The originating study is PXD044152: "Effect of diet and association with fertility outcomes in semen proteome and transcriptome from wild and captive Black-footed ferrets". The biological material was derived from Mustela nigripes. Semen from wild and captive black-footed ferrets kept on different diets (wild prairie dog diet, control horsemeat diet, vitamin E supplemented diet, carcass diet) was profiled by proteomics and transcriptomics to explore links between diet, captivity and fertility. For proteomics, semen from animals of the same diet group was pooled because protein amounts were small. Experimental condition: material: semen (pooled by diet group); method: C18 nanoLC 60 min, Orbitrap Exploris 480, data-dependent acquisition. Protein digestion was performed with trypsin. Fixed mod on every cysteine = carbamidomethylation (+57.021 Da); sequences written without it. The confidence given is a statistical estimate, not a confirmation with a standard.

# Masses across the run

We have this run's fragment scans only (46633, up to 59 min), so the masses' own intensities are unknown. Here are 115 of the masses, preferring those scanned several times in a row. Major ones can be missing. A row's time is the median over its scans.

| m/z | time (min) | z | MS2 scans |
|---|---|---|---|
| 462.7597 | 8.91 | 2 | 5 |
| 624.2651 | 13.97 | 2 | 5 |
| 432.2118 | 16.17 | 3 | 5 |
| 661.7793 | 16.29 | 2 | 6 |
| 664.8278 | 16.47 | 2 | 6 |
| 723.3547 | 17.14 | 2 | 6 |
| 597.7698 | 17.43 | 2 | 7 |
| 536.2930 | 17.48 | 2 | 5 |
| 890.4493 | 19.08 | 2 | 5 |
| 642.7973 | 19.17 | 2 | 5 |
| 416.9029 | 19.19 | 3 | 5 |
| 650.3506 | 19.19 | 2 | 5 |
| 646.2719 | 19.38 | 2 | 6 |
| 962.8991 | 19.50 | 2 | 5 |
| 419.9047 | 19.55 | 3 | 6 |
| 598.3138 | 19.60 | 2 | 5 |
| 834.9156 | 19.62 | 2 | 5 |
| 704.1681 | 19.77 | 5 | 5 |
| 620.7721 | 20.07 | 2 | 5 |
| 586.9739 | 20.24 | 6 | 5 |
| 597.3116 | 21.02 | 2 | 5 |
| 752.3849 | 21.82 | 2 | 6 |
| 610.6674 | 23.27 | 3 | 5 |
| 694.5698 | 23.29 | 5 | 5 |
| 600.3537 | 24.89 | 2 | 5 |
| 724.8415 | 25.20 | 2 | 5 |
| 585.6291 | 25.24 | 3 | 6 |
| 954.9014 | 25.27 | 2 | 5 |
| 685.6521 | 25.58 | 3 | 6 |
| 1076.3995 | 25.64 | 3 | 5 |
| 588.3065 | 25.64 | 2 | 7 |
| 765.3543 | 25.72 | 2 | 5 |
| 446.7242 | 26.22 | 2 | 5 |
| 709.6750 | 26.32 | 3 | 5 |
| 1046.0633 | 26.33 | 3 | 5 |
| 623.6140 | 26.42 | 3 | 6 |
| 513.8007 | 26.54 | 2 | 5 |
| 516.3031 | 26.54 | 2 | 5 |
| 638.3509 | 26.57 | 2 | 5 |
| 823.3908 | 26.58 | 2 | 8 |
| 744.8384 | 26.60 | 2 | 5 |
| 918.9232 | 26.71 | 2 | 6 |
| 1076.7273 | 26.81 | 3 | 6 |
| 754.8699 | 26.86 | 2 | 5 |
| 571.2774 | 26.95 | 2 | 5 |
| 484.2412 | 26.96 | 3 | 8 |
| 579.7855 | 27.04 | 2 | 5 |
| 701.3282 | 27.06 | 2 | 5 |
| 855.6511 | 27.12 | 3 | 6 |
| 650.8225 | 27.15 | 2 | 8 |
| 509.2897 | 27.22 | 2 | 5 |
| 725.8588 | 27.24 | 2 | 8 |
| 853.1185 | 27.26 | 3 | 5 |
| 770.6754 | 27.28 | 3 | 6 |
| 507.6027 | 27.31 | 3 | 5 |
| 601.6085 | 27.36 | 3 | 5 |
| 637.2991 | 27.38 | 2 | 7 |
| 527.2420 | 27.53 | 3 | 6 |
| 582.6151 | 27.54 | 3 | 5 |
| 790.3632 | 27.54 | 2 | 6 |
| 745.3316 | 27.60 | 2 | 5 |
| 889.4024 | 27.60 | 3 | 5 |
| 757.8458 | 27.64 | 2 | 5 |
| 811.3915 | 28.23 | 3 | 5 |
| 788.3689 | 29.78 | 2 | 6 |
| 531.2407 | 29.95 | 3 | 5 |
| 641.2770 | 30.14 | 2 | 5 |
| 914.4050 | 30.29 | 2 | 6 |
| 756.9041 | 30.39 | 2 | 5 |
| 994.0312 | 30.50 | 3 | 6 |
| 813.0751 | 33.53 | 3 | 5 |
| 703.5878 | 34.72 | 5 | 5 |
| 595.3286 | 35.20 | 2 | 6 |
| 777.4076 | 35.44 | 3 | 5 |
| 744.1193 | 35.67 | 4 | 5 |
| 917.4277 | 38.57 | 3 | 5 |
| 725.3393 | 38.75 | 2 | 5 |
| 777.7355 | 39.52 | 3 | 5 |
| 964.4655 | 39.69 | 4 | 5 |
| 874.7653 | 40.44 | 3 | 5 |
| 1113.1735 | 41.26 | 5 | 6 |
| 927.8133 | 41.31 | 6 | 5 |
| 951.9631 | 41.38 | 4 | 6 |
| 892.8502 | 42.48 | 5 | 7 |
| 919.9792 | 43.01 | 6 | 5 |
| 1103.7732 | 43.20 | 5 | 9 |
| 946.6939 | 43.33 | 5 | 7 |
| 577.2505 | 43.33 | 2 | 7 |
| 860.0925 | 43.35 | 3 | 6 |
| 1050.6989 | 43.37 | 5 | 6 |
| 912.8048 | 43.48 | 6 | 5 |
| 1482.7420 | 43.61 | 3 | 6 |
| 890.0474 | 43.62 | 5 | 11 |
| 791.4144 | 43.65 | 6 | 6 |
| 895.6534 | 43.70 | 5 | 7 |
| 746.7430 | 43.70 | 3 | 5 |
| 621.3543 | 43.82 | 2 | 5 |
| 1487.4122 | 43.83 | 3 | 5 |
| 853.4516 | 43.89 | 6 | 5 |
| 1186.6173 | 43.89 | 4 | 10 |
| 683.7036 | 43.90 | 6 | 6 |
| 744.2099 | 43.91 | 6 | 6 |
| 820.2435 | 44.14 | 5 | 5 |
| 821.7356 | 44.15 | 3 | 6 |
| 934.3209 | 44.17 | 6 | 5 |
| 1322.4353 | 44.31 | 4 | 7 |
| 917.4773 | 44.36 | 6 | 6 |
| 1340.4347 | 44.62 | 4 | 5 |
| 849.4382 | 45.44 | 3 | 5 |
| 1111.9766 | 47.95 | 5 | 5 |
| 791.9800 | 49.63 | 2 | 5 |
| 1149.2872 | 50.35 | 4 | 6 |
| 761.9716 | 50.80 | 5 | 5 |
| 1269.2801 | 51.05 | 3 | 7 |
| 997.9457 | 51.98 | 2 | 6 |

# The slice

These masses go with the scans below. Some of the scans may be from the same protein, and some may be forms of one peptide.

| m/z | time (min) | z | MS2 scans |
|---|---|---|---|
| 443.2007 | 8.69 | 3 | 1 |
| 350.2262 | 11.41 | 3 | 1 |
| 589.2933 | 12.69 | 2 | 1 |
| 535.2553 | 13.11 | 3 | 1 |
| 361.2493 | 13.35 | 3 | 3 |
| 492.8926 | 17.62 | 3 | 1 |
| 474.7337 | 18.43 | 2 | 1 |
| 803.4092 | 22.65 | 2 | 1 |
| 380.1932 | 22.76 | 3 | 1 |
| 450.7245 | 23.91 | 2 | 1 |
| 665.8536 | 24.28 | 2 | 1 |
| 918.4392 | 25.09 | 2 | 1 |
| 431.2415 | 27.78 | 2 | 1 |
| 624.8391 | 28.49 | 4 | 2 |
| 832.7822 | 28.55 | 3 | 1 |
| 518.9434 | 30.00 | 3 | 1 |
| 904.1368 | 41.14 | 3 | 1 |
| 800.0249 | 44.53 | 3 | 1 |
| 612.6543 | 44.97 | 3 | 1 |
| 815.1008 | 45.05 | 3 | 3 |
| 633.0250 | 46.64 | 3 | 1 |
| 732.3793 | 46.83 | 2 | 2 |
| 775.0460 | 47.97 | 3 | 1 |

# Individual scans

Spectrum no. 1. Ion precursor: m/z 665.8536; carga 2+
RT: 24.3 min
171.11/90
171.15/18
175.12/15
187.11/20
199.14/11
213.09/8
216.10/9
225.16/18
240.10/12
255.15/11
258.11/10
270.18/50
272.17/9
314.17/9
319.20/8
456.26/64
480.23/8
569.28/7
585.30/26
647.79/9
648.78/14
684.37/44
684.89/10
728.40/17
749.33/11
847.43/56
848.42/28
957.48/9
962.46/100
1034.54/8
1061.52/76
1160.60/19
Best match: VAVVDYVEPSPR 99%
Protein: thioredoxin-disulfide reductase (NADPH) (TXNRD2, A0A8U0RBH7, Mustela putorius)
Assignments:
- b2, 171.11
- VV-CO internal, 171.15
- y1, 175.12
- VV internal, 199.14
- y2-NH3, 255.15
- b3, 270.18
- y2, 272.17
- VVD internal, 314.17
- y4, 456.26
- y5, 585.30
- y6, 684.37
- b7-H2O, 728.40
- y7, 847.43
- y8, 962.46
- y9, 1061.52
- y10, 1160.60

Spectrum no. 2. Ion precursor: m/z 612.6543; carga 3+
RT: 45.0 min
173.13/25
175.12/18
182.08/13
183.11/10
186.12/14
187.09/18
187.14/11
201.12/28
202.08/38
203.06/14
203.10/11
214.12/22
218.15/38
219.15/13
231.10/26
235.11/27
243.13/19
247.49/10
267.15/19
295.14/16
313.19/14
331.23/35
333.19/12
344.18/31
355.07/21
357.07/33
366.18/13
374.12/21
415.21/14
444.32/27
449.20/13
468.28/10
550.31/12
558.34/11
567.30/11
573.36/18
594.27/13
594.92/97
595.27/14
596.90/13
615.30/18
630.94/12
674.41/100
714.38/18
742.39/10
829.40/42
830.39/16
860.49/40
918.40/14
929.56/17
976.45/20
Best match: LKDEEVDFWTELLAK 99%
Protein: Carboxylic ester hydrolase (CES1, M3XWE4, Mustela putorius)
Assignments:
- y2-NH3, 201.12
- y2, 218.15
- y3, 331.23
- TEL internal, 344.18
- DEE internal, 374.12
- y4, 444.32
- y5, 573.36
- b5, 615.30
- y6, 674.41
- b7, 829.40
- y7, 860.49

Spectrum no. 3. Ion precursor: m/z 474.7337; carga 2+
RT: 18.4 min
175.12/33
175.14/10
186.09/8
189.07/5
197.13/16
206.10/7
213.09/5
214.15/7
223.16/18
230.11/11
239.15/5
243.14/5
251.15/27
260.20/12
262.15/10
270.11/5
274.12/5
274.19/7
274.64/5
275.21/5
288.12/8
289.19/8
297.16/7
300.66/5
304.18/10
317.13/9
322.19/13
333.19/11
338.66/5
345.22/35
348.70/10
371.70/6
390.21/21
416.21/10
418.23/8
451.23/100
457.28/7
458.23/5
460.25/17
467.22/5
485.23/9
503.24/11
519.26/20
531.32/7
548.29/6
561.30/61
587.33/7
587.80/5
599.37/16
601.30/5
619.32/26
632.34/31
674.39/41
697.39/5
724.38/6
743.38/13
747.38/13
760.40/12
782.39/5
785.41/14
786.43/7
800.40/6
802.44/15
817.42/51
Best match: MGQLEGWK 99%
Protein: NADH dehydrogenase [ubiquinone] 1 alpha subcomplex subunit 11 (G9KCX0, Mustela putorius)
Assignments:
- b2, 189.07
- b3, 317.13
- y2, 333.19
- y6-H2O^2, 371.70
- y3, 390.21
- y4, 519.26
- y5, 632.34
- y6-NH3, 743.38
- y6, 760.40
- y7-NH3, 800.40
- y7, 817.42

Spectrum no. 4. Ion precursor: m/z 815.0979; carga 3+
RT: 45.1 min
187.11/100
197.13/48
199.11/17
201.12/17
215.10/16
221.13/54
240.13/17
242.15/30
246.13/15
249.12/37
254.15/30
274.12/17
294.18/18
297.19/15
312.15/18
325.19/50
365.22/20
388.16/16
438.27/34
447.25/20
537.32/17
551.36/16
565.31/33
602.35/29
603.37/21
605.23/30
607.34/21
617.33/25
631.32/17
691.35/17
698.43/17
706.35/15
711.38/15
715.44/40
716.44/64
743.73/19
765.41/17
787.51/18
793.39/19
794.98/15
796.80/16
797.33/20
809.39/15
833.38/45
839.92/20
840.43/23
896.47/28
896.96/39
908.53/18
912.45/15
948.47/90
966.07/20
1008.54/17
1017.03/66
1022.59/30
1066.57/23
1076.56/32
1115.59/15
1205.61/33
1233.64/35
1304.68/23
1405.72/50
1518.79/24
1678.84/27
Best match: DVPVGAIICITVEKPEDIEAFK 99%
Protein: Acetyltransferase component of pyruvate dehydrogenase complex (DLAT, M3XX28, Mustela putorius)
Assignments:
- a2, 187.11
- b2, 215.10
- GAI internal, 242.15
- PVG internal, 254.15
- y2, 294.18
- b3, 312.15
- PVGA internal, 325.19
- y3, 365.22
- PVGAI internal, 438.27
- PVGAII internal, 551.36
- y5, 607.34
- y19^3, 711.38
- y20^3, 743.73
- y14^2, 839.92
- y15^2, 896.47
- y8, 948.47
- y18^2, 1017.03
- y19^2, 1066.57
- y9, 1076.56
- y10, 1205.61
- y11, 1304.68
- y12, 1405.72
- y13, 1518.79
- y14, 1678.84

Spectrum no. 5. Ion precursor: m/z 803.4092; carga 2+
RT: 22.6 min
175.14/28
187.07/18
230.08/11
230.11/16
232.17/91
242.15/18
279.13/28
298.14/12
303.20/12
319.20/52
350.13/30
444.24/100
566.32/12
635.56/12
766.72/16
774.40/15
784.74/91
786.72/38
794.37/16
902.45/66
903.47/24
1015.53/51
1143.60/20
Best match: EGYLQIGATTQPAEK 99%
Protein: Carboxylic ester hydrolase (CES1, M3XWE4, Mustela putorius)
Assignments:
- b2, 187.07
- GAT internal, 230.11
- IGA internal, 242.15
- PAE internal, 298.14
- b3, 350.13
- y4, 444.24
- y7, 774.40
- y9, 902.45
- y10, 1015.53
- y11, 1143.60

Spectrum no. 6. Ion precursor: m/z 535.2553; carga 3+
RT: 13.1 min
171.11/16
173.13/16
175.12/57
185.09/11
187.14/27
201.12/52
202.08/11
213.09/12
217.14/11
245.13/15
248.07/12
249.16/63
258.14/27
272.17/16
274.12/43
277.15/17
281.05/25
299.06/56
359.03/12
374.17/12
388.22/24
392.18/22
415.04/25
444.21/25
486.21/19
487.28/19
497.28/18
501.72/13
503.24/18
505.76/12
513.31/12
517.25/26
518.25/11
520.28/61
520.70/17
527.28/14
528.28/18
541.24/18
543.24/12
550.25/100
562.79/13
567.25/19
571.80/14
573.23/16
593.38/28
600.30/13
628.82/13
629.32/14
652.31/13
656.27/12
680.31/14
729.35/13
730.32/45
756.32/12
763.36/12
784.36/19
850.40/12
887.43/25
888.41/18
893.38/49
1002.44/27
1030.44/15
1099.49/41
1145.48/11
Best match: YLDIPDGTECHRK 99%
Protein: NADH dehydrogenase [ubiquinone] 1 alpha subcomplex subunit 11 (G9KCX0, Mustela putorius)
Assignments:
- a2, 249.16
- b2, 277.15
- b3-H2O, 374.17
- b3, 392.18
- y7^2, 444.21
- y8^2, 501.72
- y9-H2O^2, 541.24
- y9^2, 550.25
- y4, 600.30
- y5, 729.35
- y8, 1002.44
- y9, 1099.49
Likely co-fragmented peptide: SCTIDHYYYNDR [z=3] - y1 175.12, b2 248.07, y4 567.25, y5 730.32, y6 893.38, y7 1030.44

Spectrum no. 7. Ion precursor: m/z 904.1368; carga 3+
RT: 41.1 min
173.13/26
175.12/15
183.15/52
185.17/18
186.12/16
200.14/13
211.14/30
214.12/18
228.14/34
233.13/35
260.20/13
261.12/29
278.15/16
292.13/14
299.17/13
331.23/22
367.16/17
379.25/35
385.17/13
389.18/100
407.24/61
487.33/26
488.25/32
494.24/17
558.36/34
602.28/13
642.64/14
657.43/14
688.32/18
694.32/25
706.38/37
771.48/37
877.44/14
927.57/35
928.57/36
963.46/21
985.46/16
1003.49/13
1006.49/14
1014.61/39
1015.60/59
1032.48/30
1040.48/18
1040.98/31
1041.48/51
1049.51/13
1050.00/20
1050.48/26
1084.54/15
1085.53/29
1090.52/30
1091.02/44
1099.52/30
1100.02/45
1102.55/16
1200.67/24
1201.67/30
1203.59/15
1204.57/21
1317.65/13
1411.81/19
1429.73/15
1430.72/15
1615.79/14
Best match: unassigned

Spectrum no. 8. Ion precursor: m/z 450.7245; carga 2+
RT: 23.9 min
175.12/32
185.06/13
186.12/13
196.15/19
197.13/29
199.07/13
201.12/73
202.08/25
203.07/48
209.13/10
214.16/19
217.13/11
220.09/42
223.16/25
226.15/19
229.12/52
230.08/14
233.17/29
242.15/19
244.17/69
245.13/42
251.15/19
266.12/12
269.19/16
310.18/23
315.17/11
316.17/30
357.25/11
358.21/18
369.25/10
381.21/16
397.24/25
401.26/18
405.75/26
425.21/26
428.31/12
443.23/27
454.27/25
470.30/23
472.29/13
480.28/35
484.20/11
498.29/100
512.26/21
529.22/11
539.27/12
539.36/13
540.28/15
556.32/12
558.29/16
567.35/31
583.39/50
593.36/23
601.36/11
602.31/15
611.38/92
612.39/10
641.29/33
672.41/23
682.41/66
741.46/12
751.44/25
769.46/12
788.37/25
Best match: no reliable match

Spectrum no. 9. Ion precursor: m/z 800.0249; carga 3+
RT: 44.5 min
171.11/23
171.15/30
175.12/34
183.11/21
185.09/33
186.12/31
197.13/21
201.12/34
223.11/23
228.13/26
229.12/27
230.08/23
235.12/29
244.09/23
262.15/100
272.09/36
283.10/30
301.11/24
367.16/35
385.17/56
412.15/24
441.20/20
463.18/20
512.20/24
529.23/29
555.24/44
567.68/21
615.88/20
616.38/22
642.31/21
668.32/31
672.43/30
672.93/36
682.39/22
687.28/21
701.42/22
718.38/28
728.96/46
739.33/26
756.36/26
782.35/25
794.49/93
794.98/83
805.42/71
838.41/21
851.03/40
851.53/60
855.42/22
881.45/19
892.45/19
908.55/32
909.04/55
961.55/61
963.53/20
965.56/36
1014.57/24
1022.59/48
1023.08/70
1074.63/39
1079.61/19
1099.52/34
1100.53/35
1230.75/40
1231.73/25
Best match: unassigned

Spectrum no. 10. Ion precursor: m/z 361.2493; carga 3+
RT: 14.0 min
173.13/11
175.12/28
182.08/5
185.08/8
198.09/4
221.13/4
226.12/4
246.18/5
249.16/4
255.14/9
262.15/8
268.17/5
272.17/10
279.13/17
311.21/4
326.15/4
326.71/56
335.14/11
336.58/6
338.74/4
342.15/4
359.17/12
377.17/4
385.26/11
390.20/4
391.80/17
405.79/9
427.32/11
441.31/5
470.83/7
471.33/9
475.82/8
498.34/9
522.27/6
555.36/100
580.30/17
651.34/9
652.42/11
Best match: no peptide assigned

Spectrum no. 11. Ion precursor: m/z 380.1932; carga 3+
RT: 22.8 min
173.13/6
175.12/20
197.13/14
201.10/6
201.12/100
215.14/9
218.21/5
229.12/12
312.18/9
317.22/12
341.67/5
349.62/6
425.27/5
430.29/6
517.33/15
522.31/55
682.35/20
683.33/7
Best match: DIDLCPLHR 99%
Protein: Inactive serine protease 54 (PRSS54, A0A8U0TB70, Mustela putorius)
Assignments:
- y1, 175.12
- a2, 201.12
- b2, 229.12
- y2, 312.18
- y5^2, 341.67
- y3, 425.27
- y4, 522.31
- y5, 682.35

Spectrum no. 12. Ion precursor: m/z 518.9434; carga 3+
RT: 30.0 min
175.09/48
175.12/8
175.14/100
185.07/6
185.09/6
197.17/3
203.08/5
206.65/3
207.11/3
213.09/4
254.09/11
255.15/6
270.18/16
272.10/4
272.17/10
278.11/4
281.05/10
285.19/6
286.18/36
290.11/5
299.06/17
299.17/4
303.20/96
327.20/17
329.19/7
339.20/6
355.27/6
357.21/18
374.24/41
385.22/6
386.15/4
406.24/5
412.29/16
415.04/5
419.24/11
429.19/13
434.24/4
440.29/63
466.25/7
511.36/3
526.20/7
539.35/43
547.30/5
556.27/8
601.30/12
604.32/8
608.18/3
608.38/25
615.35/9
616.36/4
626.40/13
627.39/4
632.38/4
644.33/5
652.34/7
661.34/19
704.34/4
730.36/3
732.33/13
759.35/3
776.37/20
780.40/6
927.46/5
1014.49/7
Best match: KLIYNFN[+0.9840]GGQFPR 90%
Protein: Ig-like domain-containing protein (M3Z2M9, Mustela putorius)
Assignments:
- y1, 175.12
- y2-NH3, 255.15
- y2, 272.17
- b3, 355.27
- y3, 419.24
- y4, 547.30
- y5, 604.32
- b5-NH3, 615.35
- b5, 632.38
- y6, 661.34
- y7-NH3, 759.35
- y7, 776.37

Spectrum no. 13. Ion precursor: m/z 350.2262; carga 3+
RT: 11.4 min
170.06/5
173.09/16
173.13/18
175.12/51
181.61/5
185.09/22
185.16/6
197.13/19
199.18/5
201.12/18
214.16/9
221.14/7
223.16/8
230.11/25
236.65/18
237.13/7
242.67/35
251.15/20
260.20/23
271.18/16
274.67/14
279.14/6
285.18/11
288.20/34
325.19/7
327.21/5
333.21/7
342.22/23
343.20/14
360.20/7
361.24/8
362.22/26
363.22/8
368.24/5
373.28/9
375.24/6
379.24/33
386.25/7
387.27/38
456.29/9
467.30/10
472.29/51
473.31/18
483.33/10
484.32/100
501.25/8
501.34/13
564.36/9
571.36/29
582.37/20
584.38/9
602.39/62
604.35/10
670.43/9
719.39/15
Best match: KLHVSPVLR 99%
Protein: Inactive serine protease 54 (PRSS54, A0A8U0TB70, Mustela putorius)
Assignments:
- y1, 175.12
- b3-NH3^2, 181.61
- SP internal, 185.09
- PV internal, 197.13
- LH-CO internal, 223.16
- HV internal, 237.13
- y4^2, 242.67
- LH internal, 251.15
- y2-NH3, 271.18
- b5-NH3^2, 274.67
- y2, 288.20
- b3-H2O, 361.24
- b3-NH3, 362.22
- b3, 379.24
- y3, 387.27
- y4-NH3, 467.30
- y4, 484.32
- y5, 571.36
- y6, 670.43

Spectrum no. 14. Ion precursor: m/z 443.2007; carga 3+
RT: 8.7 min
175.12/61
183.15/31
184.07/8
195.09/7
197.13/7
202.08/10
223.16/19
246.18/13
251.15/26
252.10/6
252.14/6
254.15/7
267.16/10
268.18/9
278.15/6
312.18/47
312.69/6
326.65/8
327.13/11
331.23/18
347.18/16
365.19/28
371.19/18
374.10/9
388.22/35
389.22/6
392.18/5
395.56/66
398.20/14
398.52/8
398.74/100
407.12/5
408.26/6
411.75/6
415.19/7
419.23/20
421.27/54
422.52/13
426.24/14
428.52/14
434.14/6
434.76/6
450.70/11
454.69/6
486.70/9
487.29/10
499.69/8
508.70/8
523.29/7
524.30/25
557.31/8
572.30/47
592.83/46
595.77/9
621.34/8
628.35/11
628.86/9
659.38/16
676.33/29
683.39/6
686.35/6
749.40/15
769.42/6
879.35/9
Best match: unknown

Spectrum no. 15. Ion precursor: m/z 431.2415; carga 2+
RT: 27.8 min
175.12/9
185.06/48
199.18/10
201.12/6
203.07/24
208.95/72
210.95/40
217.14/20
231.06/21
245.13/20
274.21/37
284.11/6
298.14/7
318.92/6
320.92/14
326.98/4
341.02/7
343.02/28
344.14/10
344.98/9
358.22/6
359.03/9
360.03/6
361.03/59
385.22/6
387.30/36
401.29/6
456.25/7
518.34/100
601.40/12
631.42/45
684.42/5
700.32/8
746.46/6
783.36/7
Best match: DDLSKKR 50% or other 50%
Protein: Hydrocephalus-inducing protein homolog isoform X1 (HYDIN, A0A8U0RXS7, Mustela putorius), if the peptide is right
Assignments:
- y1, 175.12
- a2, 203.07
- b2, 231.06
- b3, 344.14
- y4, 518.34
- y5, 631.42
- y6, 746.46

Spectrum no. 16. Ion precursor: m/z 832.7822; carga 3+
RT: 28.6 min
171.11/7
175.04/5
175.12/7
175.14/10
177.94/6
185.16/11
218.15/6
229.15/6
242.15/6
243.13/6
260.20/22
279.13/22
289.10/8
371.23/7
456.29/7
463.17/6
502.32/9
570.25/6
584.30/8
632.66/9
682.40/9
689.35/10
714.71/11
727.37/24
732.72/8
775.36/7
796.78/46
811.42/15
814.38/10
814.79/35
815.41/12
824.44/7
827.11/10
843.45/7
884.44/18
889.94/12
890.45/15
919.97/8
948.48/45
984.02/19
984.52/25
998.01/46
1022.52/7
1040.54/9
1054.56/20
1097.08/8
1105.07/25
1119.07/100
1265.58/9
Best match: IVSRPEELREEDVGTGAGVLEIK 90%
Protein: T-complex protein 1 subunit gamma (CCT3, A0A8U0SH75, Mustela putorius)
Assignments:
- a2, 185.16
- EL internal, 243.13
- y2, 260.20
- y3-H2O, 371.23
- b4, 456.29
- y4, 502.32
- b12^2, 727.37
- b7, 811.42
- precursor-NH3^3, 827.11
- y16^2, 843.45
- b16^2, 884.44
- b17^2, 919.97
- b18^2, 948.48
- b19^2, 998.01
- b20^2, 1054.56
- b21^2, 1119.07

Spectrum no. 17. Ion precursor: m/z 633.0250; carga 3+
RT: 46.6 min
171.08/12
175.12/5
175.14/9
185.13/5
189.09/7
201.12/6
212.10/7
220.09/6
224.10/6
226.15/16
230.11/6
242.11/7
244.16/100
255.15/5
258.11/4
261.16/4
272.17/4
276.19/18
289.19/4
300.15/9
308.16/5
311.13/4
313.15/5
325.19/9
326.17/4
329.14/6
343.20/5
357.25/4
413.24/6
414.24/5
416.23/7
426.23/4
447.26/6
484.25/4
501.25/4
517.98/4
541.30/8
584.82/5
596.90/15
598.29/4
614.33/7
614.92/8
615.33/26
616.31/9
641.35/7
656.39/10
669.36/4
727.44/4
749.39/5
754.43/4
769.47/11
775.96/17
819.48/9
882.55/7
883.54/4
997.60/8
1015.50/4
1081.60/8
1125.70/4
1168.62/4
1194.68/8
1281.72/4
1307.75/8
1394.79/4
Best match: ASTSPTNLKDILADLIPK 99%
Protein: Citrate synthase (LOC101686728, A0A8U0UV86, Mustela putorius)
Assignments:
- y2-H2O, 226.15
- b3-H2O, 242.11
- y2, 244.16
- LAD internal, 300.15
- PTN internal, 313.15
- b4-H2O, 329.14
- y3, 357.25
- DILA internal, 413.24
- PTNL internal, 426.23
- y6, 656.39
- PTNLKD internal, 669.36
- y13^2, 727.44
- y7, 769.47
- y14^2, 775.96
- y15^2, 819.48
- y8, 882.55
- y9, 997.60
- b10, 1015.50
- y10, 1125.70

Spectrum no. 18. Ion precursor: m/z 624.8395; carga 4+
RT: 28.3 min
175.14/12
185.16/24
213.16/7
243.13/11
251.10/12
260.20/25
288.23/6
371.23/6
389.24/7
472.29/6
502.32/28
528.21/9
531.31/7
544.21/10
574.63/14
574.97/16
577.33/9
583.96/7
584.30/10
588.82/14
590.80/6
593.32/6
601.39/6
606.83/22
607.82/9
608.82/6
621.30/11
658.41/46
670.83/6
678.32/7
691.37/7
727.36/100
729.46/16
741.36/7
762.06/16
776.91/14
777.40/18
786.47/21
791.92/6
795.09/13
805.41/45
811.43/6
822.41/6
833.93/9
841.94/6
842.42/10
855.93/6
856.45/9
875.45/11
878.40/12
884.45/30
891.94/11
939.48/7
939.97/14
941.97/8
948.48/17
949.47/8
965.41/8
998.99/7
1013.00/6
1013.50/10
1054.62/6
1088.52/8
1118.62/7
Same neutral mass as scan 16, in a different charge state and at about the same time. The peaks in common include that scan's b7, b12^2, b16^2, b18^2, y2 and y4.
Best match: IVSRPEELREEDVGTGAGVLEIK 99%
Protein: T-complex protein 1 subunit gamma (CCT3, A0A8U0SH75, Mustela putorius)
Assignments:
- a2, 185.16
- b2, 213.16
- EL internal, 243.13
- y2, 260.20
- y3-H2O, 371.23
- y3, 389.24
- y4, 502.32
- y5, 601.39
- y6, 658.41
- b12^2, 727.36
- y7, 729.46
- y21^3, 762.06
- b13^2, 776.91
- y8, 786.47
- y22^3, 795.09
- b14^2, 805.41
- b7, 811.43
- b15^2, 855.93
- b16-H2O^2, 875.45
- b16^2, 884.45
- b18-H2O^2, 939.48
- b18-NH3^2, 939.97
- b18^2, 948.48

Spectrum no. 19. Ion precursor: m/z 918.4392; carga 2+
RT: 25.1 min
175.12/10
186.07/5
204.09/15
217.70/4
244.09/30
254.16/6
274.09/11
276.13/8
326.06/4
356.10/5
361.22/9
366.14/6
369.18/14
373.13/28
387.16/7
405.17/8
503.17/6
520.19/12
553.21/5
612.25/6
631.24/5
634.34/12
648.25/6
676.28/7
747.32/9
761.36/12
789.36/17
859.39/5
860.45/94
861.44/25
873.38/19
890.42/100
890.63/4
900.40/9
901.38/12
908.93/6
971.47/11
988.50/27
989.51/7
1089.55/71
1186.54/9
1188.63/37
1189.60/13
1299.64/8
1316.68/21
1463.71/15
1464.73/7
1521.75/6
Best match: DQEFQVTQPESSVSVR 99%
Protein: Ig-like domain-containing protein (M3Z2M9, Mustela putorius)
Assignments:
- y1, 175.12
- b2, 244.09
- FQ internal, 276.13
- b3-NH3, 356.10
- y3, 361.22
- b3, 373.13
- QEF-H2O internal, 387.16
- QEF internal, 405.17
- b4-NH3, 503.17
- b4, 520.19
- b5-NH3, 631.24
- y6, 634.34
- b5, 648.25
- b6, 747.32
- y8, 860.45
- y9-NH3, 971.47
- y9, 988.50
- y10, 1089.55
- y11, 1188.63
- y12-NH3, 1299.64
- y12, 1316.68

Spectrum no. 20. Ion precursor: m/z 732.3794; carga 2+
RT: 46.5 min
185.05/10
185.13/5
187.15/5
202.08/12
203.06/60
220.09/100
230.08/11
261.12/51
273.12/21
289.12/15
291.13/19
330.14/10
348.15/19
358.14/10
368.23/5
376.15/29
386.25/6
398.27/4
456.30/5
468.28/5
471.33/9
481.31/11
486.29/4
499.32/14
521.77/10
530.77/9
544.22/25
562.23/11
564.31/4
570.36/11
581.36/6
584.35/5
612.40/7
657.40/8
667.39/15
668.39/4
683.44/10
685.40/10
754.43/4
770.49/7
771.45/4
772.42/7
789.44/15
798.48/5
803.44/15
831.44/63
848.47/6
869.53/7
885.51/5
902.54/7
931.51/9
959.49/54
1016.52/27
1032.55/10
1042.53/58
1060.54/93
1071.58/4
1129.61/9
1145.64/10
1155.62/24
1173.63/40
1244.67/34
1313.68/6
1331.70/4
Best match: GLKWVTSISNTGSN 80% or other 20%
Protein: Ig-like domain-containing protein (M3Z856, Mustela putorius), if the peptide is right
Assignments:
- y2-H2O, 202.08
- y2-NH3, 203.06
- y2, 220.09
- NTG internal, 273.12
- b5, 584.35
- a6, 657.40
- b6-H2O, 667.39
- b6, 685.40
- b7-H2O, 754.43
- b7, 772.42
- b8, 885.51
- b12, 1244.67
- b13-H2O, 1313.68
- b13, 1331.70

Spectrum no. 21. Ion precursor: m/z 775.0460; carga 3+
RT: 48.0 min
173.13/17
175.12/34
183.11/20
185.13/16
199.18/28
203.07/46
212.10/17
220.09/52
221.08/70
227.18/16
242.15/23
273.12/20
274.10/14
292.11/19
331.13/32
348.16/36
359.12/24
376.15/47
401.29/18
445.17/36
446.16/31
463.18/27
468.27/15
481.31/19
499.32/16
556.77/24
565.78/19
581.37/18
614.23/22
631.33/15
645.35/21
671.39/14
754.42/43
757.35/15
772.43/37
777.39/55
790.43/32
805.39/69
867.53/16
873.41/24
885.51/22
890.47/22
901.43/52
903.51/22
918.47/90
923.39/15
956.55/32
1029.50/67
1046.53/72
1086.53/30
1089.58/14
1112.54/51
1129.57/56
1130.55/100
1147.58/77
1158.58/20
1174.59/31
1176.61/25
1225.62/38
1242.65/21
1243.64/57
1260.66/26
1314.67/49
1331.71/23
Best match: ILQMEEEYIQQLCEDIIR 99%
Protein: T-complex protein 1 subunit gamma (CCT3, A0A8U0SH75, Mustela putorius)
Assignments:
- y1, 175.12
- a2, 199.18
- b2, 227.18
- y3, 401.29
- y5, 645.35
- y6, 805.39
- b7, 873.41
- y7-NH3, 901.43
- y7, 918.47
- y8-NH3, 1029.50
- y8, 1046.53
- y9, 1174.59

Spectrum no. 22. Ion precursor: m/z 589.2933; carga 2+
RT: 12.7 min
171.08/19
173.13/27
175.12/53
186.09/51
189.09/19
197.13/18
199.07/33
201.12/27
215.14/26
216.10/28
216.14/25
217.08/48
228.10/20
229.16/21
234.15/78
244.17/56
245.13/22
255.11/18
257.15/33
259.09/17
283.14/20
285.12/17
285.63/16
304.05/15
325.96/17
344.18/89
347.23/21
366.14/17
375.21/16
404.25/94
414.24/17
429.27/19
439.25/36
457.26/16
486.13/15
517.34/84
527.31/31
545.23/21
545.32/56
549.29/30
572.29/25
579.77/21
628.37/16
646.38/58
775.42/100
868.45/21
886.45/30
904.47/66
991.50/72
Best match: GGASEEEIGLSK selected as M+1 99%
Protein: Carboxylic ester hydrolase (CES1, M3XWE4, Mustela putorius)
Assignments:
- LS-CO internal, 173.13
- b3, 186.09
- SE-CO internal, 189.09
- SE-H2O internal, 199.07
- LS internal, 201.12
- GAS internal, 216.10
- y2-H2O, 216.14
- SE internal, 217.08
- y2, 234.15
- b4-H2O, 255.11
- EE internal, 259.09
- y3, 347.23
- y4, 404.25
- y5, 517.34
- y6-H2O, 628.37
- y6, 646.38
- y7, 775.42
- y8-H2O, 886.45
- y8, 904.47
- y9, 991.50

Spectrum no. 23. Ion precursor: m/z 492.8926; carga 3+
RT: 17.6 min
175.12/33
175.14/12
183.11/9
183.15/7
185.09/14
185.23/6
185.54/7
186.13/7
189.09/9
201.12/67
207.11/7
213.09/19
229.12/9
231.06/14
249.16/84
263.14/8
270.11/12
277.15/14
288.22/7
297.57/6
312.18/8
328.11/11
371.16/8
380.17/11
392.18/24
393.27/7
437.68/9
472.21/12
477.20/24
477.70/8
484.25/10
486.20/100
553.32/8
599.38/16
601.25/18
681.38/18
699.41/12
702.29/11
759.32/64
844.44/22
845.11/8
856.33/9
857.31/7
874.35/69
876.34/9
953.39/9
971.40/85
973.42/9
Best match: YLDIPDGTECHR selected as M+1 99%
Protein: NADH dehydrogenase [ubiquinone] 1 alpha subcomplex subunit 11 (G9KCX0, Mustela putorius)
Assignments:
- y1, 175.12
- PD-CO internal, 185.09
- LD-CO internal, 201.12
- PD internal, 213.09
- LD internal, 229.12
- a2, 249.16
- PDG internal, 270.11
- b2, 277.15
- y2, 312.18
- y6-H2O^2, 371.16
- y6^2, 380.17
- b3, 392.18
- y7^2, 437.68
- y3, 472.21
- y8-H2O^2, 477.20
- y8-NH3^2, 477.70
- y8^2, 486.20
- y4, 601.25
- y5, 702.29
- y6, 759.32
- y7-H2O, 856.33
- y7-NH3, 857.31
- y7, 874.35
- y8-H2O, 953.39
- y8, 971.40

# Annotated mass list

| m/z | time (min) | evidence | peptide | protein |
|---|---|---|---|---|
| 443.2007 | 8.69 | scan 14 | unassigned | - |
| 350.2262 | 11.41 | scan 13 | KLHVSPVLR | PRSS54 |
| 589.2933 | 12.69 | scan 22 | GGASEEEIGLSK selected as M+1 | CES1 |
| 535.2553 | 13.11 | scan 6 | YLDIPDGTECHRK | NADH dehydrogenase [ubiquinone] 1 alpha subcomplex subunit 11 (G9KCX0) |
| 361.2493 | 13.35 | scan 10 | unassigned | - |
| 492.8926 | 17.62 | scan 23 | YLDIPDGTECHR selected as M+1 | NADH dehydrogenase [ubiquinone] 1 alpha subcomplex subunit 11 (G9KCX0) |
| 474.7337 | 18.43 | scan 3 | MGQLEGWK | NADH dehydrogenase [ubiquinone] 1 alpha subcomplex subunit 11 (G9KCX0) |
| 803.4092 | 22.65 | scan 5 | EGYLQIGATTQPAEK | CES1 |
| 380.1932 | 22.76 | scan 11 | DIDLCPLHR | PRSS54 |
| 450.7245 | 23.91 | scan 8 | unassigned | - |
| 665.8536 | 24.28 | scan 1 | VAVVDYVEPSPR | TXNRD2 |
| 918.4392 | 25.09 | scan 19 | DQEFQVTQPESSVSVR | Ig-like domain-containing protein (M3Z2M9) |
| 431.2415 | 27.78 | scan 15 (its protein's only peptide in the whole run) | DDLSKKR (uncertain) | HYDIN, if the peptide is right (rests on one peptide) |
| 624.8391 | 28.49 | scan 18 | IVSRPEELREEDVGTGAGVLEIK | CCT3 |
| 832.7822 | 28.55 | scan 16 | IVSRPEELREEDVGTGAGVLEIK | CCT3 |
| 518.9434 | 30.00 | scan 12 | KLIYNFN[+0.9840]GGQFPR | Ig-like domain-containing protein (M3Z2M9) |
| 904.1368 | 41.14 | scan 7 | unassigned | - |
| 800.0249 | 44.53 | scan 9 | unassigned | - |
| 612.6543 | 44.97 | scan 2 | LKDEEVDFWTELLAK | CES1 |
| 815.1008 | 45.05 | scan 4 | DVPVGAIICITVEKPEDIEAFK | DLAT |
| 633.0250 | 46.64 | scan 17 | ASTSPTNLKDILADLIPK | Citrate synthase (A0A8U0UV86) |
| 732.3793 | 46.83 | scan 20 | GLKWVTSISNTGSN (uncertain) | Ig-like domain-containing protein (M3Z856), if the peptide is right |
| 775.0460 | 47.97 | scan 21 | ILQMEEEYIQQLCEDIIR | CCT3 |

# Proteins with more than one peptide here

- Scans 2, 5 and 22: 3 peptides of Carboxylic ester hydrolase (CES1, M3XWE4, Mustela putorius). These scans cover residues 482-493 and 523-552 of its 566 residues.
- Scans 3, 6 and 23: 3 peptides of NADH dehydrogenase [ubiquinone] 1 alpha subcomplex subunit 11 (G9KCX0, Mustela putorius). These scans cover residues 9-21 and 127-134 of its 141 residues.
- Scans 11 and 13: 2 peptides of Inactive serine protease 54 (PRSS54, A0A8U0TB70, Mustela putorius). These scans cover residues 152-160 and 189-197 of its 406 residues.
- Scans 12 and 19: 2 peptides of Ig-like domain-containing protein (M3Z2M9, Mustela putorius). These scans cover residues 29-44 and 75-87 of its 288 residues.
- Scans 16, 18 and 21: 2 peptides of T-complex protein 1 subunit gamma (CCT3, A0A8U0SH75, Mustela putorius). These scans cover residues 267-284 and 331-353 of its 545 residues.